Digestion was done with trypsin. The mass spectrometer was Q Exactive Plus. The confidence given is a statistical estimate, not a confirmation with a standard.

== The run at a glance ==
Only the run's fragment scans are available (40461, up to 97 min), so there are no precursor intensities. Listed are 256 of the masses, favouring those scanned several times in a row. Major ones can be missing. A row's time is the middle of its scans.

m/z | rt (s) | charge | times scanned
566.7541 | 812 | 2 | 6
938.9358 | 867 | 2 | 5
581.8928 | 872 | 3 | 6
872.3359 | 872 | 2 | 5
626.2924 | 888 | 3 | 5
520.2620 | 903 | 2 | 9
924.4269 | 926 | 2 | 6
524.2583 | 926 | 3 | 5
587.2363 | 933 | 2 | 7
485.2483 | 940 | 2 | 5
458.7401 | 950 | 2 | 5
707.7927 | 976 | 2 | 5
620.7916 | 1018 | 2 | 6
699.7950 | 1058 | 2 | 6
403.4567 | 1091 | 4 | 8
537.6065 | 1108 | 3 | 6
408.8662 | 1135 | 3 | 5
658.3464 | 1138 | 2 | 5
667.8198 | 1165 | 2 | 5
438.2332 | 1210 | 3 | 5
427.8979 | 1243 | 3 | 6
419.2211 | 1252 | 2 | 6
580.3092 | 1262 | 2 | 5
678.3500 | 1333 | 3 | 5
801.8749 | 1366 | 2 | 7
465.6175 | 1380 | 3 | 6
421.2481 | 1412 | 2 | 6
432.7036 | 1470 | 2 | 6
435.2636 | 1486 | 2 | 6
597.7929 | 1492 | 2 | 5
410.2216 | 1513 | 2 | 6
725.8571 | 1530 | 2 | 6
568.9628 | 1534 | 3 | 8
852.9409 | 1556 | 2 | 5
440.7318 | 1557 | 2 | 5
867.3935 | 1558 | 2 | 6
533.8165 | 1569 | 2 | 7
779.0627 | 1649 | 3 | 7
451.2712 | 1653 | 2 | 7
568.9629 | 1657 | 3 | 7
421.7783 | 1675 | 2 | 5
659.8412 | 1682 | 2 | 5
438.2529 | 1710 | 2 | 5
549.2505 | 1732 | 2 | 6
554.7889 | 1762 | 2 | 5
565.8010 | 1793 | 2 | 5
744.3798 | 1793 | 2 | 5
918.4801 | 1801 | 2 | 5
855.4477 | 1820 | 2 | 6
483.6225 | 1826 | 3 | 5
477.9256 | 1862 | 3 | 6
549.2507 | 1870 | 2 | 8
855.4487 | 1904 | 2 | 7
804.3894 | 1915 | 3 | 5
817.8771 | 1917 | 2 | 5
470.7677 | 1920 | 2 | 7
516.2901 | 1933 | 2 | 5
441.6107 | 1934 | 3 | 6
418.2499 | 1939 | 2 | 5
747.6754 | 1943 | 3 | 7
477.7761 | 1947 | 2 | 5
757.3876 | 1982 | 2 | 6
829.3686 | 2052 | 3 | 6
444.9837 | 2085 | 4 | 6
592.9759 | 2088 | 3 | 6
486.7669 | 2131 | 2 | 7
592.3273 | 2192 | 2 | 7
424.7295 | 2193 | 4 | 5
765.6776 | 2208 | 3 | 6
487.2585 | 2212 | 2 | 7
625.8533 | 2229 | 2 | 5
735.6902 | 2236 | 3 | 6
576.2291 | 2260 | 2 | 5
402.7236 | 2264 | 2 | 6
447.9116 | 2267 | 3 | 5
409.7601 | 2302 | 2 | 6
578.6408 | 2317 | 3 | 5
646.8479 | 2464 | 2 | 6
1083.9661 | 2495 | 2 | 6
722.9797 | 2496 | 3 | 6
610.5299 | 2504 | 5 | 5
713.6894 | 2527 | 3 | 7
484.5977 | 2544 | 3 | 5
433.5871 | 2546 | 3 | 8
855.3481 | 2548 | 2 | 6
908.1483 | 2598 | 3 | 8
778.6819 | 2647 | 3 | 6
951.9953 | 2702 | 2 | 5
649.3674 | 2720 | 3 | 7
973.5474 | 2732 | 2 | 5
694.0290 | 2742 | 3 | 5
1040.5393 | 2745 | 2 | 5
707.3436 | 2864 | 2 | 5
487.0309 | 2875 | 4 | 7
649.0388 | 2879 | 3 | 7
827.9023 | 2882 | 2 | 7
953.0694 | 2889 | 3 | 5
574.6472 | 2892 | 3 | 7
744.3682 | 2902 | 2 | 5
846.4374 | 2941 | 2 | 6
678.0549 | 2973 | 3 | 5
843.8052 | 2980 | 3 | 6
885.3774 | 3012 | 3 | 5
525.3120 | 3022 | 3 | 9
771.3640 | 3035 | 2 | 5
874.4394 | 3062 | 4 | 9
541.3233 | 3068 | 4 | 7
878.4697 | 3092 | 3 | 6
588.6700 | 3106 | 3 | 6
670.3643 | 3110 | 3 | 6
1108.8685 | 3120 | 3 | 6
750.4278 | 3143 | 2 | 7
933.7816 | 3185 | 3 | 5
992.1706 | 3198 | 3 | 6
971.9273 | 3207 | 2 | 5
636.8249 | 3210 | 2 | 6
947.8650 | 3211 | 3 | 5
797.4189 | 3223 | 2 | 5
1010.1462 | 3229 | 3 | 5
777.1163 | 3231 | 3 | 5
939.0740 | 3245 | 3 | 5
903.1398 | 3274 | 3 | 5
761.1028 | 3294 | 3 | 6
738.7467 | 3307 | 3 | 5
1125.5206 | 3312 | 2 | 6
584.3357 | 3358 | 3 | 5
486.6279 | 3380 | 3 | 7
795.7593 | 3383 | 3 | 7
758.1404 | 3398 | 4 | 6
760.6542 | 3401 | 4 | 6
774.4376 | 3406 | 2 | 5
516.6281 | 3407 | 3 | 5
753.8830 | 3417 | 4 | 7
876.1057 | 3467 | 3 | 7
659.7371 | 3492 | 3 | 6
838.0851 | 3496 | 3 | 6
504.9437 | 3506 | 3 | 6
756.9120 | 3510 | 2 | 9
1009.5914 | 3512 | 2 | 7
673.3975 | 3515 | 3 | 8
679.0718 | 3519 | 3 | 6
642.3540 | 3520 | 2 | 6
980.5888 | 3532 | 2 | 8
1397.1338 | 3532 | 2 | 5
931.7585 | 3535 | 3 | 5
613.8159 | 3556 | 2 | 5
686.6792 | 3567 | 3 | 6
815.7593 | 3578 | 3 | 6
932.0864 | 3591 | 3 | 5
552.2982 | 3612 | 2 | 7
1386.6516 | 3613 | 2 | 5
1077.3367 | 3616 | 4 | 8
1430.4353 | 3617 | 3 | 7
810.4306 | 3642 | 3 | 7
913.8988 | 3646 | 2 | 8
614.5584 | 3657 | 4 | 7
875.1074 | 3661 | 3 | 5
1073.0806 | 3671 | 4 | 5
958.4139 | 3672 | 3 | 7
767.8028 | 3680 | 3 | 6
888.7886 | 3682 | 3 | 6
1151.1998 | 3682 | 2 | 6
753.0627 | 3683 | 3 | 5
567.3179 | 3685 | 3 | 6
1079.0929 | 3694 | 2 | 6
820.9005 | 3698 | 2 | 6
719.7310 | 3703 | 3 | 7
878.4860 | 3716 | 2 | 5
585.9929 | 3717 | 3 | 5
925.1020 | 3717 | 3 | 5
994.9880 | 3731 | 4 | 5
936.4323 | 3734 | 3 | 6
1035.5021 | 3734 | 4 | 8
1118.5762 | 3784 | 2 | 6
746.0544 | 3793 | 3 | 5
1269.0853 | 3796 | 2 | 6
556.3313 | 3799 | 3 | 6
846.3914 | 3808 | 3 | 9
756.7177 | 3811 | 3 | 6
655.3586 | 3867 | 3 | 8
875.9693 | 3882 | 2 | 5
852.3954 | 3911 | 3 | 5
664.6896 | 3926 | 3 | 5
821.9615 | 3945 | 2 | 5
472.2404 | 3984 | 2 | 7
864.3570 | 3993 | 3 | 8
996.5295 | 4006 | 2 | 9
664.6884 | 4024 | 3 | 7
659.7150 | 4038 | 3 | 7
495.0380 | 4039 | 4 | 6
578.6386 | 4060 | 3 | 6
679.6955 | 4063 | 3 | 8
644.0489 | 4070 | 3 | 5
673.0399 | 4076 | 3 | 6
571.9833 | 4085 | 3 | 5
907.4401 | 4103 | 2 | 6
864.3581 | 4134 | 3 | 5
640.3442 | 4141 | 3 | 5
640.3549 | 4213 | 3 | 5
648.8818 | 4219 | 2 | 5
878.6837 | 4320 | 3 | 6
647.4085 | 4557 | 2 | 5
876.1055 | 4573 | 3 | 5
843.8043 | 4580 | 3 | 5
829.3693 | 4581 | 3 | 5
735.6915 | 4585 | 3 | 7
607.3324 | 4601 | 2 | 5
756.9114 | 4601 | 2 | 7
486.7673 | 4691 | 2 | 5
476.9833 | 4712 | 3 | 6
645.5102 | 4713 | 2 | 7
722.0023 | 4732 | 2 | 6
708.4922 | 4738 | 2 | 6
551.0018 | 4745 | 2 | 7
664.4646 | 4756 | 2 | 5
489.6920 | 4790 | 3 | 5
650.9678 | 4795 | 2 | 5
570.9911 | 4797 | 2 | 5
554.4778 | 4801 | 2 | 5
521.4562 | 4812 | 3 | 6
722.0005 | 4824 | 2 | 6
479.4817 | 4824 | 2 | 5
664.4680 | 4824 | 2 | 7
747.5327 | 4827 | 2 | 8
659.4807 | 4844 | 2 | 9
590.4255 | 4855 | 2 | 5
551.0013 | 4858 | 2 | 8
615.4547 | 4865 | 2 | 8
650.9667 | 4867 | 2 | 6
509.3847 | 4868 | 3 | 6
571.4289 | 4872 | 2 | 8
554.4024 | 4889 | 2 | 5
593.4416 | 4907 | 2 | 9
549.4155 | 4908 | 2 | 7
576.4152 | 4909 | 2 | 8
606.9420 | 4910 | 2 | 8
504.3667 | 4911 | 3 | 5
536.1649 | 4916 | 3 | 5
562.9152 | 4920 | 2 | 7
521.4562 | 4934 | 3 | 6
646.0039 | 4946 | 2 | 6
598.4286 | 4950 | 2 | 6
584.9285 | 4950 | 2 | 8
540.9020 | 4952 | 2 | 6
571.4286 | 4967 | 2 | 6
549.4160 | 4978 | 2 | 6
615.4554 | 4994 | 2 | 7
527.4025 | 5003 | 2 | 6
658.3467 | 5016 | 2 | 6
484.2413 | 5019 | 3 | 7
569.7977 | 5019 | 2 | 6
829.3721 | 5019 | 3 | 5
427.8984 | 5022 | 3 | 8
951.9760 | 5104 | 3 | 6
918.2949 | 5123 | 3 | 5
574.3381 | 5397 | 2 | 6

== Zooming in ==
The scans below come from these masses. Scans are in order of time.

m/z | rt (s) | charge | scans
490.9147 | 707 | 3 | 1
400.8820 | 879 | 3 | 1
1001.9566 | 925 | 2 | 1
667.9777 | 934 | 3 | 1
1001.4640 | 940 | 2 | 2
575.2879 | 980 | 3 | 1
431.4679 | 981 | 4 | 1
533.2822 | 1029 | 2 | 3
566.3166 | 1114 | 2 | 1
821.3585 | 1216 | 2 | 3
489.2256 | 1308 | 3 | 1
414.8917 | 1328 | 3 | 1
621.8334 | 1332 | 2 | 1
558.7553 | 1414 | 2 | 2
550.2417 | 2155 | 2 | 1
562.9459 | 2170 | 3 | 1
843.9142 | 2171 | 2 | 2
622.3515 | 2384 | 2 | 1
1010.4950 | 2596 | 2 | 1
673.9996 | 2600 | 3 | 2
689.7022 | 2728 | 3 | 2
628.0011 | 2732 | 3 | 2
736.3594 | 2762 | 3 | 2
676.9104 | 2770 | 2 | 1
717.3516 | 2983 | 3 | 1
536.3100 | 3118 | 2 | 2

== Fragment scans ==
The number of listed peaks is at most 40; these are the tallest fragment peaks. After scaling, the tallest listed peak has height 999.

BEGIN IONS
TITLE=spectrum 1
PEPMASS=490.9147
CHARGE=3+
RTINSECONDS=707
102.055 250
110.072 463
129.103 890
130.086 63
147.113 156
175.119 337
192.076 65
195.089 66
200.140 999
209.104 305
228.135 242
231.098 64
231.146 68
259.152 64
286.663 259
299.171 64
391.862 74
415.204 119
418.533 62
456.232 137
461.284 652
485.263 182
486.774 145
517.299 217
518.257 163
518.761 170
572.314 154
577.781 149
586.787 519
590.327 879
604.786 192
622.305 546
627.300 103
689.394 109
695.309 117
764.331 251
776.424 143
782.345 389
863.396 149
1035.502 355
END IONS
Identified fragments:
175.119 y1
461.284 y4
231.146 y4 2+
590.327 y5
689.394 y6
776.424 y7
1035.502 y10
518.257 y10 2+
586.787 y11 2+
622.305 y12 2+
415.204 y12 3+
228.135 b2
299.171 b3
695.309 b7
782.345 b8
572.314 y5-H2O
286.663 y5-H2O 2+
577.781 y11-H2O 2+
764.331 b8-H2O
863.396 b9-H2O
200.140 a2
195.089 internal HG
209.104 internal AH
102.055 E immonium
110.072 H immonium
518.761 y10 2+ isotope
Best match: NIAHGSDSVESAKR
Reliability: 0.99

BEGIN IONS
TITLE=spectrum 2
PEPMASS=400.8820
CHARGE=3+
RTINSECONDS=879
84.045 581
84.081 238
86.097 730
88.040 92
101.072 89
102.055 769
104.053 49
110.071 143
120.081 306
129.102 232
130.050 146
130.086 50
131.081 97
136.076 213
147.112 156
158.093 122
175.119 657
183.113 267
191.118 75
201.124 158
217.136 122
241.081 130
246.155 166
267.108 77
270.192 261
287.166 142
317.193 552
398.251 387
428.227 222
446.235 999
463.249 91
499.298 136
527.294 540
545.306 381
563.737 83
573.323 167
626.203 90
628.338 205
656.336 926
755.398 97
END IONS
Identified fragments:
175.119 y1
246.155 y2
317.193 y3
446.235 y4
545.306 y5
270.192 b2
398.251 b3
527.294 b4
656.336 b5
755.398 b6
158.093 y1-NH3
428.227 y4-H2O
191.118 b3-NH3 2+
499.298 a4
628.338 a5
84.045 E-H2O immonium
86.097 L/I immonium
101.072 Q immonium
102.055 E immonium
Best match: RLQEEVEAAR
Reliability: 0.99

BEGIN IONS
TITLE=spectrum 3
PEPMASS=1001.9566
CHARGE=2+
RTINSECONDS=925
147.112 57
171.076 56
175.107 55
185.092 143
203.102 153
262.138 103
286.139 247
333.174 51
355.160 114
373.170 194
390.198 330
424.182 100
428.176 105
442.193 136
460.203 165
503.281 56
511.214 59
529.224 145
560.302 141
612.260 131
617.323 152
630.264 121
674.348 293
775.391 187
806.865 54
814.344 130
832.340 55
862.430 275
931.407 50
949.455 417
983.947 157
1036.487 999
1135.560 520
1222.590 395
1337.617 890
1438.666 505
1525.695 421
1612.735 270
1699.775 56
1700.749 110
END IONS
Identified fragments:
147.112 y1
262.138 y2
333.174 y3
390.198 y4
503.281 y5
560.302 y6
617.323 y7
674.348 y8
775.391 y9
862.430 y10
949.455 y11
1036.487 y12
1135.560 y13
1222.590 y14
1337.617 y15
1438.666 y16
1525.695 y17
1612.735 y18
806.865 y18 2+
1699.775 y19
203.102 b2
185.092 b2-H2O
286.139 b3-H2O
373.170 b4-H2O
460.203 b5-H2O
175.107 a2
Best match: TTTSSSTN(deam)SVSSSTGGGLGADK
Reliability: 0.99

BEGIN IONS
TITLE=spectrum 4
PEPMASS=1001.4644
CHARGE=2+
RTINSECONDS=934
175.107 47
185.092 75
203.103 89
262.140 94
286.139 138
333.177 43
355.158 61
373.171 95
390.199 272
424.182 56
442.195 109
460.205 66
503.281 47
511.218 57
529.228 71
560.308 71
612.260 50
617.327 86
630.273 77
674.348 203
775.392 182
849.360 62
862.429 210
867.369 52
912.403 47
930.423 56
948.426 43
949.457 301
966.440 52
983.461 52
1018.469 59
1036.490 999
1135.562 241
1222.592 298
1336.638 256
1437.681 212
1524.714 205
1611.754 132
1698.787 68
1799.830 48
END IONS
Relative to scan 3, the neutral mass is about 0.98 Da lighter. Shared peaks include scan 3's y7, y8, y9, y10, y11, y12, y13 and y14. Shifted by that mass: scan 3's y15 to 1336.638, y16 to 1437.681, y17 to 1524.714, y18 to 1611.754, y19 to 1698.787.
Identified fragments:
262.140 y2
333.177 y3
390.199 y4
503.281 y5
560.308 y6
617.327 y7
674.348 y8
775.392 y9
862.429 y10
949.457 y11
1036.490 y12
1135.562 y13
1222.592 y14
1336.638 y15
1437.681 y16
1524.714 y17
1611.754 y18
1698.787 y19
1799.830 y20
203.103 b2
867.369 b9
966.440 b10
185.092 b2-H2O
286.139 b3-H2O
373.171 b4-H2O
460.205 b5-H2O
849.360 b9-H2O
948.426 b10-H2O
175.107 a2
Best match: TTTSSSTNSVSSSTGGGLGADK
Reliability: 0.99

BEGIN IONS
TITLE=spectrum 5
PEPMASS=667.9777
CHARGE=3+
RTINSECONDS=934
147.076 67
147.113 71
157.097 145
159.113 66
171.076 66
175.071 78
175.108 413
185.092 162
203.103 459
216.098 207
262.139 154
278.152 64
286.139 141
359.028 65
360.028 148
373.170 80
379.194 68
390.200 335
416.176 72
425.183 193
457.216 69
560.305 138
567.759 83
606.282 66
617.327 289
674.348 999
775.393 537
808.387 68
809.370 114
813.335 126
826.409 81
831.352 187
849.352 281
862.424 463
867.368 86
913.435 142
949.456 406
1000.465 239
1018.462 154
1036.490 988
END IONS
Same neutral mass as scan 4, at another charge and at about the same time. Shared peaks include scan 4's y4, y6, y7, y8, y9, y10, y11 and y12.
Identified fragments:
147.113 y1
262.139 y2
390.200 y4
560.305 y6
617.327 y7
674.348 y8
775.393 y9
862.424 y10
949.456 y11
1036.490 y12
203.103 b2
867.368 b9
379.194 y9-H2O 2+
185.092 b2-H2O
286.139 b3-H2O
373.170 b4-H2O
849.352 b9-H2O
175.108 a2
147.076 internal SS-CO
175.071 internal SS
216.098 internal TN
Best match: TTTSSSTNSVSSSTGGGLGADK
Reliability: 0.99

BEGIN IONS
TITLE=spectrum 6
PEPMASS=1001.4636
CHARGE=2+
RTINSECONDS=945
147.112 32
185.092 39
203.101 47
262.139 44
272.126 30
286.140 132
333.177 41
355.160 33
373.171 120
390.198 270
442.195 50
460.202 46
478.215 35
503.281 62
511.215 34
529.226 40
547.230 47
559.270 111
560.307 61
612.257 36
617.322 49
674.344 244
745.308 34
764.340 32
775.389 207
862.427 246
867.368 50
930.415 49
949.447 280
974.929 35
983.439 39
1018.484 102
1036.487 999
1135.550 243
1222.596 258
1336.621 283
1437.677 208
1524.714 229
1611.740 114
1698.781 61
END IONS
The same neutral mass as scan 5, at another charge and at about the same time. Recurring here: that scan's y4, y6, y7, y8, y9, y10, y11 and y12.
Identified fragments:
147.112 y1
262.139 y2
333.177 y3
390.198 y4
503.281 y5
560.307 y6
617.322 y7
674.344 y8
775.389 y9
862.427 y10
949.447 y11
1036.487 y12
1135.550 y13
1222.596 y14
1336.621 y15
1437.677 y16
1524.714 y17
1611.740 y18
1698.781 y19
203.101 b2
478.215 b5
867.368 b9
1018.484 y12-H2O
559.270 y13-H2O 2+
185.092 b2-H2O
286.140 b3-H2O
373.171 b4-H2O
460.202 b5-H2O
547.230 b6-H2O
Best match: TTTSSSTNSVSSSTGGGLGADK
Reliability: 0.99

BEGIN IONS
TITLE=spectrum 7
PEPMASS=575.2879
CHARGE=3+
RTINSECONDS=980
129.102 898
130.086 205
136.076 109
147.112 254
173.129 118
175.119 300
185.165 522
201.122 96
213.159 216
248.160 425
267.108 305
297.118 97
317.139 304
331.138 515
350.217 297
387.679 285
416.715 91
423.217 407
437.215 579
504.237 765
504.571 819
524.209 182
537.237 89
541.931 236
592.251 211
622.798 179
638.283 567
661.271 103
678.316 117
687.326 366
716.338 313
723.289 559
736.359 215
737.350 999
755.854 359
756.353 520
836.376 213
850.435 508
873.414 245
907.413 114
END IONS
Identified fragments:
147.112 y1
248.160 y2
537.237 y4
638.283 y5
737.350 y6
850.435 y7
622.798 y11 2+
687.326 y12 2+
755.854 y13 2+
504.237 y13 3+
541.931 y14 3+
213.159 b2
350.217 b3
736.359 b7
873.414 b8
437.215 b8 2+
129.102 y1-H2O
130.086 y1-NH3
416.715 y7-H2O 2+
678.316 y12-H2O 2+
185.165 a2
173.129 internal VT-CO
201.122 internal VT
267.108 internal HE
504.571 y13 3+ isotope
756.353 y13 2+ isotope
Best match: VLHEAEGHIVTC(cam)ETK as its M+1 isotope
Reliability: 0.99

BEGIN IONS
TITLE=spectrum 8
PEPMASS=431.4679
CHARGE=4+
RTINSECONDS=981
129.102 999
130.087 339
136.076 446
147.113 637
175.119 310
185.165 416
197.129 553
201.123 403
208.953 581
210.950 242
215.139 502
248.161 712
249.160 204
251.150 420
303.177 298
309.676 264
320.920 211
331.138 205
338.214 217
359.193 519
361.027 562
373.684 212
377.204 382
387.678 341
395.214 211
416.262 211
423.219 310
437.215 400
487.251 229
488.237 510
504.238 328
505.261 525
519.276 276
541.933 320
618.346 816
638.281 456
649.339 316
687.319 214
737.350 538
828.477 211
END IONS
Identified fragments:
147.113 y1
248.161 y2
377.204 y3
638.281 y5
737.350 y6
687.319 y12 2+
504.238 y13 3+
541.933 y14 3+
437.215 b8 2+
129.102 y1-H2O
130.087 y1-NH3
359.193 y3-H2O
185.165 a2
Best match: VLHEAEGHIVTC(cam)ETK
Reliability: 0.99

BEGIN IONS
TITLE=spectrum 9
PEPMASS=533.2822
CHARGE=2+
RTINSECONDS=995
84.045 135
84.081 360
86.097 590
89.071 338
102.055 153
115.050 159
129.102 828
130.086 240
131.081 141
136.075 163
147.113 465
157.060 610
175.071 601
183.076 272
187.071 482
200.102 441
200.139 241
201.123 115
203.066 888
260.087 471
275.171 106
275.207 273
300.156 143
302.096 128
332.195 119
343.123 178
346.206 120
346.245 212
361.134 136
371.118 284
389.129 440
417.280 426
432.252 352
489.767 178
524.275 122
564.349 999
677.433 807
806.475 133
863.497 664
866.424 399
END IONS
Identified fragments:
147.113 y1
275.207 y2
346.245 y3
417.280 y4
564.349 y5
677.433 y6
806.475 y7
863.497 y8
432.252 y8 2+
489.767 y9 2+
203.066 b2
260.087 b3
389.129 b4
129.102 y1-H2O
130.086 y1-NH3
371.118 b4-H2O
175.071 a2
361.134 a4
524.275 precursor-H2O 2+
187.071 internal GE
200.139 internal AK
300.156 internal GEI
302.096 internal DGE
332.195 internal IFA
84.045 E-H2O immonium
84.081 K-NH3 immonium
86.097 L/I immonium
102.055 E immonium
Best match: SDGEIFAAKK
Reliability: 0.99

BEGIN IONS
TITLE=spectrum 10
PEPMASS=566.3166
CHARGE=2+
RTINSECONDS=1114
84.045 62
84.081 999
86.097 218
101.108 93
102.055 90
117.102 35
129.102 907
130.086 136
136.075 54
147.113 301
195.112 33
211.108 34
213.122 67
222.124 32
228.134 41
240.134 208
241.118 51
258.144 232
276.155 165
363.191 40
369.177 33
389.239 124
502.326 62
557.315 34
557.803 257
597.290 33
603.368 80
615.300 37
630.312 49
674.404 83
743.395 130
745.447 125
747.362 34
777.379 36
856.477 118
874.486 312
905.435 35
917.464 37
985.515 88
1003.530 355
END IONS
Identified fragments:
147.113 y1
276.155 y2
389.239 y3
502.326 y4
603.368 y5
674.404 y6
745.447 y7
874.486 y8
1003.530 y9
258.144 b2
630.312 b6
743.395 b7
856.477 b8
985.515 b9
129.102 y1-H2O
130.086 y1-NH3
240.134 b2-H2O
241.118 b2-NH3
369.177 b3-H2O
363.191 b7-H2O 2+
101.108 a1
557.315 precursor-H2O 2+
557.803 precursor-NH3 2+
84.045 E-H2O immonium
84.081 K-NH3 immonium
86.097 L/I immonium
102.055 E immonium
Best match: KEEAATLLEK
Reliability: 0.99

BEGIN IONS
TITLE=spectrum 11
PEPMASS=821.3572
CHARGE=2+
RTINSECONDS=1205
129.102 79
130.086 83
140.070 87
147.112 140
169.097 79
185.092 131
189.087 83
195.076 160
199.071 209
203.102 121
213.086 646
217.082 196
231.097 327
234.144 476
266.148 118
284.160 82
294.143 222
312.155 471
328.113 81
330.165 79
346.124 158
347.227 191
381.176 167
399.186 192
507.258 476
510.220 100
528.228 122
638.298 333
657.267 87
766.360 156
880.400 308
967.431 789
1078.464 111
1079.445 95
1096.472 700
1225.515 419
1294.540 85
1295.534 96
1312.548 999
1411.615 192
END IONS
Identified fragments: nothing assigned
Best match: unknown

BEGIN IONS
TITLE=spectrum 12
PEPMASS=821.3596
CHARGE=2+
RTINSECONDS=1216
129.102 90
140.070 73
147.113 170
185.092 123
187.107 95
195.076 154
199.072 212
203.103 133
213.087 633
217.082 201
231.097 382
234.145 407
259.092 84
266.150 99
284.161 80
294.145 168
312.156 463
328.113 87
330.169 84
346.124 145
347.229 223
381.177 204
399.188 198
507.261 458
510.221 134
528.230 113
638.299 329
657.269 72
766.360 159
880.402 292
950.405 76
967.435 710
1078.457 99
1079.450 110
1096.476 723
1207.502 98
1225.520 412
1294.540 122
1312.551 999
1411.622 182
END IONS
Identified fragments: nothing assigned
Best match: no reliable match

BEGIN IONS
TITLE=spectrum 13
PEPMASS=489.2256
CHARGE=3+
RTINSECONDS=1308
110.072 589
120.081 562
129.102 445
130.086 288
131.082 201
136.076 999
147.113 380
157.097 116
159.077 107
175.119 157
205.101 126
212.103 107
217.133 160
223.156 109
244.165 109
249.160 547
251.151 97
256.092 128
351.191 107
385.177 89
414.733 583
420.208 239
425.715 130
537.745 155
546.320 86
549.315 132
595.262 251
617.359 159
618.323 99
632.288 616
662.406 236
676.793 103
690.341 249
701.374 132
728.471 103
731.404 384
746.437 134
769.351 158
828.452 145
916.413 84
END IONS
Identified fragments:
147.113 y1
420.208 y4
632.288 y6
769.351 y7
385.177 y7 2+
916.413 y8
537.745 y10 2+
595.262 y11 2+
676.793 y12 2+
129.102 y1-H2O
130.086 y1-NH3
249.160 a2
131.082 internal SA-CO
159.077 internal SA
110.072 H immonium
120.081 F immonium
136.076 Y immonium
Best match: LYDSAFHPDTGDK
Reliability: 0.99

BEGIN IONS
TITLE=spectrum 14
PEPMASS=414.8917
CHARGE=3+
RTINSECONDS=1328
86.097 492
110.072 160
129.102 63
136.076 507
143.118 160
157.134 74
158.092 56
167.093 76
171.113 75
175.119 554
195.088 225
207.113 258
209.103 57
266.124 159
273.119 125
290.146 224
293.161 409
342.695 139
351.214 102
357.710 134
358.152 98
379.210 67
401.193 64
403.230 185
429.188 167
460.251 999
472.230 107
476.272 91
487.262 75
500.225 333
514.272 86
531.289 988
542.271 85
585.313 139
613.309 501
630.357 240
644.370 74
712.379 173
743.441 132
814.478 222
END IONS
Identified fragments:
175.119 y1
290.146 y2
403.230 y3
460.251 y4
531.289 y5
630.357 y6
743.441 y7
814.478 y8
476.272 y9 2+
429.188 b4
500.225 b5
613.309 b6
712.379 b7
158.092 y1-NH3
273.119 y2-NH3
207.113 a2
401.193 a4
472.230 a5
585.313 a6
143.118 internal VA-CO
167.093 internal GH-CO
171.113 internal VA
195.088 internal GH
209.103 internal HA
266.124 internal GHA
358.152 internal YGH
379.210 internal GHAL
86.097 L/I immonium
110.072 H immonium
136.076 Y immonium
Best match: AYGHALVAGIDR
Reliability: 0.99

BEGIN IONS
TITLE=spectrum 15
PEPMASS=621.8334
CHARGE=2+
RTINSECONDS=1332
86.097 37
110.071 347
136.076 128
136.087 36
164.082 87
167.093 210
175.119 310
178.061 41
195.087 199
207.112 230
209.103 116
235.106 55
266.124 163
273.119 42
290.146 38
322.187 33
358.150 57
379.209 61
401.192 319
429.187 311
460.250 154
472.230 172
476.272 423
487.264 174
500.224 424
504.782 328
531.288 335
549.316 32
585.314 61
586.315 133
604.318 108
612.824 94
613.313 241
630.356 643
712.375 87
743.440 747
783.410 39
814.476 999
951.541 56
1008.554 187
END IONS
The same neutral mass as scan 14, at another charge and at about the same time. Shared peaks include scan 14's y1, y2, y4, y5, y6, y7, y8 and y9 2+.
Identified fragments:
175.119 y1
290.146 y2
460.250 y4
531.288 y5
630.356 y6
743.440 y7
814.476 y8
951.541 y9
476.272 y9 2+
1008.554 y10
504.782 y10 2+
586.315 y11 2+
235.106 b2
429.187 b4
500.224 b5
613.313 b6
712.375 b7
783.410 b8
273.119 y2-NH3
207.112 a2
401.192 a4
472.230 a5
585.314 a6
612.824 precursor-H2O 2+
167.093 internal GH-CO
195.087 internal GH
209.103 internal HA
266.124 internal GHA
322.187 internal HAL
358.150 internal YGH
379.209 internal GHAL
86.097 L/I immonium
110.071 H immonium
136.076 Y immonium
Best match: AYGHALVAGIDR
Reliability: 0.99

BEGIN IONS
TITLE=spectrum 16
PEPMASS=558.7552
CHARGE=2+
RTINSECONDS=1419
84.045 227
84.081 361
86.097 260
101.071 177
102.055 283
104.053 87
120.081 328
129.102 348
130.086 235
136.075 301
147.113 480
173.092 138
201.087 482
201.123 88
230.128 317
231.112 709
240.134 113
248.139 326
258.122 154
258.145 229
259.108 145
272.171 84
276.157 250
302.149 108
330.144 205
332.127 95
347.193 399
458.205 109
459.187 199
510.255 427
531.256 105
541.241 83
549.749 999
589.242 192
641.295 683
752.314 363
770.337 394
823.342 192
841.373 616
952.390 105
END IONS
Identified fragments:
147.113 y1
276.157 y2
347.193 y3
510.255 y4
641.295 y5
770.337 y6
841.373 y7
129.102 y1-H2O
130.086 y1-NH3
258.145 y2-H2O
258.122 b2-H2O
259.108 b2-NH3
330.144 b3-NH3
458.205 b4-H2O
459.187 b4-NH3
589.242 b5-H2O
752.314 b6-H2O
823.342 b7-H2O
952.390 b8-H2O
101.071 a1
248.139 a2
549.749 precursor-H2O 2+
173.092 internal AE-CO
201.087 internal AE
332.127 internal AEM
84.045 E-H2O immonium
84.081 K-NH3 immonium
102.055 E immonium
104.053 M immonium
120.081 F immonium
136.075 Y immonium
Best match: QFAEMYAEK
Reliability: 0.99

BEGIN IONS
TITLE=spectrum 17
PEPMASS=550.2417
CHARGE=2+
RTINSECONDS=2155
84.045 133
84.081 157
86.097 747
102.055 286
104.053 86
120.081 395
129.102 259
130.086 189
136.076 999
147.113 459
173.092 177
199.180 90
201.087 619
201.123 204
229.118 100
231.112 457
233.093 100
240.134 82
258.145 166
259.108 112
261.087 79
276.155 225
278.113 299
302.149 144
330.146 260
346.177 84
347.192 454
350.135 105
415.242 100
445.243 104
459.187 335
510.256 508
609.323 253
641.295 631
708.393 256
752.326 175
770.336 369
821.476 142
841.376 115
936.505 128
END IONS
Against scan 16, this peptide measures about 17.03 Da lighter. Recurring here: that scan's y1, y2, y3, y4, y5, y6 and y7.
Identified fragments:
147.113 y1
276.155 y2
347.192 y3
510.256 y4
641.295 y5
770.336 y6
841.376 y7
259.108 b2
330.146 b3
459.187 b4
129.102 y1-H2O
130.086 y1-NH3
258.145 y2-H2O
752.326 y6-H2O
84.045 a1
231.112 a2
302.149 a3
173.092 internal AE-CO
201.087 internal AE
84.081 K-NH3 immonium
102.055 E immonium
104.053 M immonium
120.081 F immonium
136.076 Y immonium
Best match: (pyro)-QFAEMYAEK
Reliability: 0.99

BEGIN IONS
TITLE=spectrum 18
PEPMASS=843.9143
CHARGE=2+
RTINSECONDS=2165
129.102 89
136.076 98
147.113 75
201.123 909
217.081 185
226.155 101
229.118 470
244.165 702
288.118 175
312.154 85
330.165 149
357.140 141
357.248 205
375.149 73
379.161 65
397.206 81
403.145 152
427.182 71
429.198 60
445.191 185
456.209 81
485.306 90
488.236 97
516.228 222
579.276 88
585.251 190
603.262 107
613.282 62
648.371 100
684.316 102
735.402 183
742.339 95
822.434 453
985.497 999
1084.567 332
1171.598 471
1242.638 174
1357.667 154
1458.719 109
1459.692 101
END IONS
Identified fragments:
147.113 y1
244.165 y2
357.248 y3
485.306 y4
648.371 y5
735.402 y6
822.434 y7
985.497 y8
1084.567 y9
1171.598 y10
1242.638 y11
1357.667 y12
1458.719 y13
229.118 b2
330.165 b3
445.191 b4
516.228 b5
603.262 b6
129.102 y1-H2O
226.155 y2-H2O
312.154 b3-H2O
427.182 b4-H2O
585.251 b6-H2O
684.316 b7-H2O
201.123 a2
488.236 a5
217.081 internal TD
288.118 internal TDA
375.149 internal TDAS
379.161 internal SYQ
136.076 Y immonium
Best match: DITDASVYSSYQLPK
Reliability: 0.99

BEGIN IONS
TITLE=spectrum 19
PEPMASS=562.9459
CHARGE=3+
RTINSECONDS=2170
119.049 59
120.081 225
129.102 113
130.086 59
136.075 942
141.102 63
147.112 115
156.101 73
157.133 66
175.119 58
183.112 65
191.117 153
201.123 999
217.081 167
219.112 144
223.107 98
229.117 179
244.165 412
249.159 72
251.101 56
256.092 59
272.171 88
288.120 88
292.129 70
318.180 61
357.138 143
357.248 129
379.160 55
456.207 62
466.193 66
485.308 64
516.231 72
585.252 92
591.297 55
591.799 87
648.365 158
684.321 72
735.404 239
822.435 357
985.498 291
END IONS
The same neutral mass as scan 18, at another charge and at about the same time. Shared peaks include scan 18's y1, y2, y3, y4, y5, y6, y7 and y8.
Identified fragments:
147.112 y1
244.165 y2
357.248 y3
485.308 y4
648.365 y5
735.404 y6
822.435 y7
985.498 y8
229.117 b2
516.231 b5
129.102 y1-H2O
130.086 y1-NH3
585.252 b6-H2O
684.321 b7-H2O
201.123 a2
217.081 internal TD
223.107 internal YS-CO
251.101 internal YS
288.120 internal TDA
292.129 internal YQ
379.160 internal SYQ
466.193 internal SSYQ
136.075 Y immonium
Best match: DITDASVYSSYQLPK
Reliability: 0.99

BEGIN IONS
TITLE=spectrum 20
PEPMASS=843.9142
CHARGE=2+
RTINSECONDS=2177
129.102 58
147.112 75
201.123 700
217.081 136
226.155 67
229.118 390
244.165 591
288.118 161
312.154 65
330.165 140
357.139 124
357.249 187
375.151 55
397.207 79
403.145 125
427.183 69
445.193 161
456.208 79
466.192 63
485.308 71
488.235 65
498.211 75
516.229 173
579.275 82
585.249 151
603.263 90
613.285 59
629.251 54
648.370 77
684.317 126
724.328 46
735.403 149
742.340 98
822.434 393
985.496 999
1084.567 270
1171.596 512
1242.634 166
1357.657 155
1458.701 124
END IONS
Same precursor as scan 18 and at about the same time. Recurring here: scan 18's y6, y7, y8, y9, y10, y11, y12 and y13.
Identified fragments:
147.112 y1
244.165 y2
357.249 y3
485.308 y4
648.370 y5
735.403 y6
822.434 y7
985.496 y8
1084.567 y9
1171.596 y10
1242.634 y11
1357.657 y12
1458.701 y13
229.118 b2
330.165 b3
445.193 b4
516.229 b5
603.263 b6
129.102 y1-H2O
226.155 y2-H2O
312.154 b3-H2O
427.183 b4-H2O
585.249 b6-H2O
684.317 b7-H2O
201.123 a2
488.235 a5
217.081 internal TD
288.118 internal TDA
375.151 internal TDAS
466.192 internal SSYQ
Best match: DITDASVYSSYQLPK
Reliability: 0.99

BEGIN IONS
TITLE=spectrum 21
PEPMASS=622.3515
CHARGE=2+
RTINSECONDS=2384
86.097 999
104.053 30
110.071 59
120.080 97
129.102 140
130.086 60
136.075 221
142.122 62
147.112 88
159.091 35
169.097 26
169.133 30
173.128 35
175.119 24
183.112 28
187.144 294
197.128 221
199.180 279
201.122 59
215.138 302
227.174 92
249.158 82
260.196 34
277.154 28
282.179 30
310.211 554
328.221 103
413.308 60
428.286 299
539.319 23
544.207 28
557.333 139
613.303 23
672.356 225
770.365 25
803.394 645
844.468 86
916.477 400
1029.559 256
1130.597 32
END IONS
Identified fragments:
147.112 y1
260.196 y2
428.286 y4
557.333 y5
672.356 y6
803.394 y7
916.477 y8
1029.559 y9
1130.597 y10
215.138 b2
328.221 b3
129.102 y1-H2O
130.086 y1-NH3
539.319 y5-H2O
197.128 b2-H2O
310.211 b3-H2O
187.144 a2
169.097 internal PA
199.180 internal LI-CO
227.174 internal LI
282.179 internal PAI
86.097 L/I immonium
104.053 M immonium
Best match: LTLIMDEPAIK
Reliability: 0.99

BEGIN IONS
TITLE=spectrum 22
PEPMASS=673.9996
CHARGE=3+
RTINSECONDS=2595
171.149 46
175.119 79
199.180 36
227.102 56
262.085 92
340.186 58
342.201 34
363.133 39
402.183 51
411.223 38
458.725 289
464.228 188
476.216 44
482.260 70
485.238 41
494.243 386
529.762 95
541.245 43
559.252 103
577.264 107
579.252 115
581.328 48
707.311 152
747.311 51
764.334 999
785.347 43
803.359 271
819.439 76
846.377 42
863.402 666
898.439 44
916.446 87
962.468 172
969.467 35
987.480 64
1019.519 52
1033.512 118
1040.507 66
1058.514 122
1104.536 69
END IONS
Identified fragments:
175.119 y1
464.228 y4
579.252 y5
707.311 y6
764.334 y7
863.402 y8
962.468 y9
1033.512 y10
1104.536 y11
262.085 b2
363.133 b3
476.216 b4
577.264 b5
803.359 b7
916.446 b8
987.480 b9
1058.514 b10
747.311 y7-NH3
846.377 y8-NH3
559.252 b5-H2O
785.347 b7-H2O
898.439 b8-H2O
969.467 b9-H2O
1040.507 b10-H2O
227.102 internal PE
340.186 internal PEL
411.223 internal PELA
482.260 internal PELAA
581.328 internal PELAAV
Best match: TC(cam)TLTPELAAVVGQDSMAR
Reliability: 0.99

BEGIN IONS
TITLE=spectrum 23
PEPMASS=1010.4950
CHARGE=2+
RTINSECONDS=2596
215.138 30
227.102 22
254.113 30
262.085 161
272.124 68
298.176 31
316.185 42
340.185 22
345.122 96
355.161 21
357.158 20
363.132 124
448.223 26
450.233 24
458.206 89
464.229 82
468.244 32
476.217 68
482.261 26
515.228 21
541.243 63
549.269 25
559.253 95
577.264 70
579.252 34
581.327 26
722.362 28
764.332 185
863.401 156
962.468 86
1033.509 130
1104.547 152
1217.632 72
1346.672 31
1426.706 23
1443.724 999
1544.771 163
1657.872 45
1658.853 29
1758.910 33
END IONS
Same neutral mass as scan 22, in a different charge state and at about the same time. Shared peaks include scan 22's b5, y4, y5, y7, y8, y9, y10 and y11.
Identified fragments:
464.229 y4
579.252 y5
764.332 y7
863.401 y8
962.468 y9
1033.509 y10
1104.547 y11
1217.632 y12
1346.672 y13
1443.724 y14
722.362 y14 2+
1544.771 y15
1657.872 y16
1758.910 y17
262.085 b2
363.132 b3
476.217 b4
577.264 b5
1426.706 y14-NH3
345.122 b3-H2O
458.206 b4-H2O
559.253 b5-H2O
448.223 a4
549.269 a5
215.138 internal TL
227.102 internal PE
298.176 internal TLT-H2O
316.185 internal TLT
340.185 internal PEL
482.261 internal PELAA
581.327 internal PELAAV
Best match: TC(cam)TLTPELAAVVGQDSMAR
Reliability: 0.99

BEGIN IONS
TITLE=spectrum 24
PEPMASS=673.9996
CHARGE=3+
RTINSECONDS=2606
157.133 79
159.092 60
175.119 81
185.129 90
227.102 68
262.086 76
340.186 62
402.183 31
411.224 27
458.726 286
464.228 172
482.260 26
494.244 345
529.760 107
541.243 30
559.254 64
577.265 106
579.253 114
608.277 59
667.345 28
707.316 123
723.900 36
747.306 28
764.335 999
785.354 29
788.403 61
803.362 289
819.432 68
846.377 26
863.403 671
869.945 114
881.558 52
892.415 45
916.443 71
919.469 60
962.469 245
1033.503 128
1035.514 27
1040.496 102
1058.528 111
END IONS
The same precursor as scan 22 and at about the same time. Shared peaks include scan 22's y1, y4, y5, y6, y7, y8, y9 and y10.
Identified fragments:
175.119 y1
464.228 y4
579.253 y5
707.316 y6
764.335 y7
863.403 y8
962.469 y9
1033.503 y10
262.086 b2
577.265 b5
803.362 b7
916.443 b8
747.306 y7-NH3
846.377 y8-NH3
559.254 b5-H2O
785.354 b7-H2O
157.133 internal LA-CO
185.129 internal LA
227.102 internal PE
340.186 internal PEL
411.224 internal PELA
482.260 internal PELAA
Best match: TC(cam)TLTPELAAVVGQDSMAR
Reliability: 0.99

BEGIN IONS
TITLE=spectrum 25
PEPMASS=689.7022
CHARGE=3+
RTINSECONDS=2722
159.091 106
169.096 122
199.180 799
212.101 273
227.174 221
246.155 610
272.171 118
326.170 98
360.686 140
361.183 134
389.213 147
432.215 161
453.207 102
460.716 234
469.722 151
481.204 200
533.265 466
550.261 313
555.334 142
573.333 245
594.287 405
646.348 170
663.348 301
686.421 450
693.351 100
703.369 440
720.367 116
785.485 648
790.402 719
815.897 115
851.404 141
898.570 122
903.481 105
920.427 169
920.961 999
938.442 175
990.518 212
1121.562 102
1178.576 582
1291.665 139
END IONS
Identified fragments:
246.155 y2
361.183 y3
432.215 y4
533.265 y5
646.348 y6
703.369 y7
790.402 y8
903.481 y9
990.518 y10
1121.562 y11
1178.576 y12
1291.665 y13
815.897 y16 2+
920.961 y18 2+
227.174 b2
199.180 a2
326.170 internal PLD
453.207 internal LDSH
550.261 internal PLDSH
663.348 internal PLDSHI
Best match: IIPLDSHIGMSISGLTADAR
Reliability: 0.99

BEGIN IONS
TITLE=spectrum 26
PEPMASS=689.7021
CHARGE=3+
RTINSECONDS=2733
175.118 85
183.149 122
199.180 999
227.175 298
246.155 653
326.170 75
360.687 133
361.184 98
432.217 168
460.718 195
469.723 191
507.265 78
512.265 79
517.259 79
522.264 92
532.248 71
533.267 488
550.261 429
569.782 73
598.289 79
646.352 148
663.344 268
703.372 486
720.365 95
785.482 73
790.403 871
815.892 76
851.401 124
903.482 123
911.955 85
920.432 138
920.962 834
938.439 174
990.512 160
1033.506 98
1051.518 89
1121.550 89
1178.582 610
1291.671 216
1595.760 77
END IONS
Same precursor as scan 25 and at about the same time. Recurring here: scan 25's y8, y9, y10, y11, y12, y13, y16 2+ and y18 2+.
Identified fragments:
175.118 y1
246.155 y2
361.184 y3
432.217 y4
533.267 y5
646.352 y6
703.372 y7
790.403 y8
903.482 y9
990.512 y10
1121.550 y11
1178.582 y12
1291.671 y13
815.892 y16 2+
920.962 y18 2+
227.175 b2
911.955 y18-H2O 2+
199.180 a2
326.170 internal PLD
550.261 internal PLDSH
663.344 internal PLDSHI
Best match: IIPLDSHIGMSISGLTADAR
Reliability: 0.99

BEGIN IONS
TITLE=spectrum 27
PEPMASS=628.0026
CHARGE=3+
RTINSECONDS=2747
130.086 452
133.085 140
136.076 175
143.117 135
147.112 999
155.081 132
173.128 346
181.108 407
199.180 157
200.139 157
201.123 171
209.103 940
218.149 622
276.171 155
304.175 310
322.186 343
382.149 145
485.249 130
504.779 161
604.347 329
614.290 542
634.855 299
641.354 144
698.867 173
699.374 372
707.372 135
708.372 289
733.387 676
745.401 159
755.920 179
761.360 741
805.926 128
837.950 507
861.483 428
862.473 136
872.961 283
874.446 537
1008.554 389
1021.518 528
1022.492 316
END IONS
Identified fragments:
147.112 y1
218.149 y2
604.347 y6
733.387 y7
861.483 y8
1008.554 y9
504.779 y9 2+
634.855 y11 2+
699.374 y12 2+
872.961 y15 2+
209.103 b2
322.186 b3
485.249 b4
614.290 b5
761.360 b6
874.446 b7
1021.518 b8
130.086 y1-NH3
200.139 y2-H2O
201.123 y2-NH3
304.175 b3-H2O
181.108 a2
276.171 internal FK
136.076 Y immonium
Best match: HAIYEFLFKEGVMVAK
Reliability: 0.99

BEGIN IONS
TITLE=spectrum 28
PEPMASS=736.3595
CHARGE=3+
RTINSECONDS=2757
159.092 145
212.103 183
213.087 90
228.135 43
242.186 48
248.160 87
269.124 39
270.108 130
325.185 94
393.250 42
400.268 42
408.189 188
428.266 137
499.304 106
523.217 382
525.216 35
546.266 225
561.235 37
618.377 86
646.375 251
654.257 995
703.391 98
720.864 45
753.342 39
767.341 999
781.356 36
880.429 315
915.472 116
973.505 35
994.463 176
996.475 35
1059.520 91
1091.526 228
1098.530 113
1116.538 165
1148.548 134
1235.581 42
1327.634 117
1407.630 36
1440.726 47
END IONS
Identified fragments:
248.160 y2
408.189 y3
523.217 y4
654.257 y5
767.341 y6
880.429 y7
994.463 y8
1091.526 y9
546.266 y9 2+
1148.548 y10
1235.581 y11
1407.630 y13
781.356 y15 2+
242.186 b2
428.266 b3
499.304 b4
646.375 b5
703.391 b6
915.472 b8
1059.520 b10
1116.538 b11
1327.634 b13
1440.726 b14
720.864 b14 2+
1098.530 b11-H2O
400.268 a3
618.377 a5
212.103 internal PN
213.087 internal PD
228.135 internal NL
269.124 internal GPN
270.108 internal GPD
325.185 internal PNL
159.092 W immonium
Best match: KIWAFGPDGSGPNLLMDC(cam)TK
Reliability: 0.99

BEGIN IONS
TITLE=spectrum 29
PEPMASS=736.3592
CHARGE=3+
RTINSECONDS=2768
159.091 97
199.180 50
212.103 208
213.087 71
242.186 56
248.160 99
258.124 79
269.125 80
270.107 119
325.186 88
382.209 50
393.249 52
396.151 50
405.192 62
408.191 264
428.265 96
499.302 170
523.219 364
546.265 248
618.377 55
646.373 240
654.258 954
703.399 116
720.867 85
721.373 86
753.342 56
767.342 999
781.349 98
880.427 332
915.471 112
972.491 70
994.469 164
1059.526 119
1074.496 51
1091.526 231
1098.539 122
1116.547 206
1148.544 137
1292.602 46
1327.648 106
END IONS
The same precursor as scan 28 and at about the same time. Shared peaks include scan 28's y5, y6, y7, y8, y9, y9 2+, y10 and y15 2+.
Identified fragments:
248.160 y2
408.191 y3
523.219 y4
654.258 y5
767.342 y6
880.427 y7
994.469 y8
1091.526 y9
546.265 y9 2+
1148.544 y10
1292.602 y12
781.349 y15 2+
242.186 b2
428.265 b3
499.302 b4
646.373 b5
703.399 b6
915.471 b8
972.491 b9
1059.526 b10
1116.547 b11
1327.648 b13
720.867 b14 2+
1074.496 y9-NH3
1098.539 b11-H2O
618.377 a5
212.103 internal PN
213.087 internal PD
258.124 internal WA
269.125 internal GPN
270.107 internal GPD
325.186 internal PNL
382.209 internal GPNL
405.192 internal WAF
159.091 W immonium
721.373 b14 2+ isotope
Best match: KIWAFGPDGSGPNLLMDC(cam)TK
Reliability: 0.99

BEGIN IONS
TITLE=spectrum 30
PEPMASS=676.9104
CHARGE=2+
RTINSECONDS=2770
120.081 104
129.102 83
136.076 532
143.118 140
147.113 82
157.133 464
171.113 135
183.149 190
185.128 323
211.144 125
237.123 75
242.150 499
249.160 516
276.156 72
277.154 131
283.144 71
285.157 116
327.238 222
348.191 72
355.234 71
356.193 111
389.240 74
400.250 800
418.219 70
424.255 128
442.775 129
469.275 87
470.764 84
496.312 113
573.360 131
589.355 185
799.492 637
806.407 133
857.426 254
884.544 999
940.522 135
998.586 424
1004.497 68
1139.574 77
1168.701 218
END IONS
Identified fragments:
147.113 y1
276.156 y2
389.240 y3
573.360 y5
884.544 y8
442.775 y8 2+
998.586 y9
1168.701 y11
185.128 b2
242.150 b3
355.234 b4
469.275 b5
129.102 y1-H2O
157.133 a2
327.238 a4
143.118 internal LG-CO
171.113 internal LG
285.157 internal GLN
496.312 internal PTLAL
Best match: ALGLNPTLALIEK
Reliability: 0.99

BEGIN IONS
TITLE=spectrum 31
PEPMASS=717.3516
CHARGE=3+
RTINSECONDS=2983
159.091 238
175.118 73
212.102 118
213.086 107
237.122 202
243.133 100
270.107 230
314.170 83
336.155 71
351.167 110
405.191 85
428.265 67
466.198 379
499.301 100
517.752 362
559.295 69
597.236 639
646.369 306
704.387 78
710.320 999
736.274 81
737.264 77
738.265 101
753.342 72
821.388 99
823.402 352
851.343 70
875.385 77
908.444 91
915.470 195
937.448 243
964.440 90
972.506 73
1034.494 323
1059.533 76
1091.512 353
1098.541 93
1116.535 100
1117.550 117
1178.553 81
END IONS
Relative to scan 29, this peptide measures about 57.02 Da lighter. Recurring here: that scan's b3, b4, b5, b8, b10 and b11. Shifted by that mass: scan 29's y3 to 351.167, y4 to 466.198, y5 to 597.236, y6 to 710.320, y7 to 823.402.
Identified fragments:
351.167 y3
466.198 y4
597.236 y5
710.320 y6
823.402 y7
937.448 y8
1034.494 y9
517.752 y9 2+
1091.512 y10
1178.553 y11
428.265 b3
499.301 b4
646.369 b5
915.470 b8
1059.533 b10
1116.535 b11
1098.541 b11-H2O
212.102 internal PN
213.086 internal PD
270.107 internal GPD
405.191 internal WAF
159.091 W immonium
Best match: KIWAFGPDGSGPNLLMDCTK
Reliability: 0.99

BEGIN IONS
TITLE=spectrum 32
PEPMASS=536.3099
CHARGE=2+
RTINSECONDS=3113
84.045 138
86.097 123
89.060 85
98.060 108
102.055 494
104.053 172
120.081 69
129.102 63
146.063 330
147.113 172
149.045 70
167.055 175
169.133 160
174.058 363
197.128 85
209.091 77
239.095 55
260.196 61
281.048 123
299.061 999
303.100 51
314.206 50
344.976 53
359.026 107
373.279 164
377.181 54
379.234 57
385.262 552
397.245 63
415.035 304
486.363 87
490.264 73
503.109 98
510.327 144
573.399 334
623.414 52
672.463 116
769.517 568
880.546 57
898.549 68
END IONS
Identified fragments:
147.113 y1
260.196 y2
373.279 y3
672.463 y6
769.517 y7
385.262 y7 2+
174.058 b1
303.100 b2
129.102 y1-H2O
880.546 y8-H2O
146.063 a1
397.245 internal PISV
510.327 internal PISVL
623.414 internal PISVLI
84.045 E-H2O immonium
86.097 L/I immonium
102.055 E immonium
104.053 M immonium
Best match: (ac)-MEPISVLIK
Reliability: 0.95

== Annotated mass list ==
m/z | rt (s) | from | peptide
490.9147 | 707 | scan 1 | NIAHGSDSVESAKR
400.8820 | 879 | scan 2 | RLQEEVEAAR
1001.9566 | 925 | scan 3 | TTTSSSTN(deam)SVSSSTGGGLGADK
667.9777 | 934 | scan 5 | TTTSSSTNSVSSSTGGGLGADK
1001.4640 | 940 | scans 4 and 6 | TTTSSSTNSVSSSTGGGLGADK
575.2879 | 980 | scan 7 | VLHEAEGHIVTC(cam)ETK as its M+1 isotope
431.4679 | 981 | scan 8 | VLHEAEGHIVTC(cam)ETK
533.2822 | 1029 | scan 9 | SDGEIFAAKK
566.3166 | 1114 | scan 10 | KEEAATLLEK
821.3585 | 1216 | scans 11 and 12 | unlabelled
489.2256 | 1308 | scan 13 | LYDSAFHPDTGDK
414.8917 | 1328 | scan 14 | AYGHALVAGIDR
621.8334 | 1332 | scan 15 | AYGHALVAGIDR
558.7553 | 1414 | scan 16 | QFAEMYAEK
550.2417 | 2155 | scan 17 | (pyro)-QFAEMYAEK
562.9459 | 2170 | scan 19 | DITDASVYSSYQLPK
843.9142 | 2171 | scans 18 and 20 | DITDASVYSSYQLPK
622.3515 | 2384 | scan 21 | LTLIMDEPAIK
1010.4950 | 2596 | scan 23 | TC(cam)TLTPELAAVVGQDSMAR
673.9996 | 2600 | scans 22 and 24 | TC(cam)TLTPELAAVVGQDSMAR
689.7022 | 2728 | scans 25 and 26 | IIPLDSHIGMSISGLTADAR
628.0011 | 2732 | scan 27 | HAIYEFLFKEGVMVAK
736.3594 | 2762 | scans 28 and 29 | KIWAFGPDGSGPNLLMDC(cam)TK
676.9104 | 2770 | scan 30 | ALGLNPTLALIEK
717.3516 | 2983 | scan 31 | KIWAFGPDGSGPNLLMDCTK
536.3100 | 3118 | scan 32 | (ac)-MEPISVLIK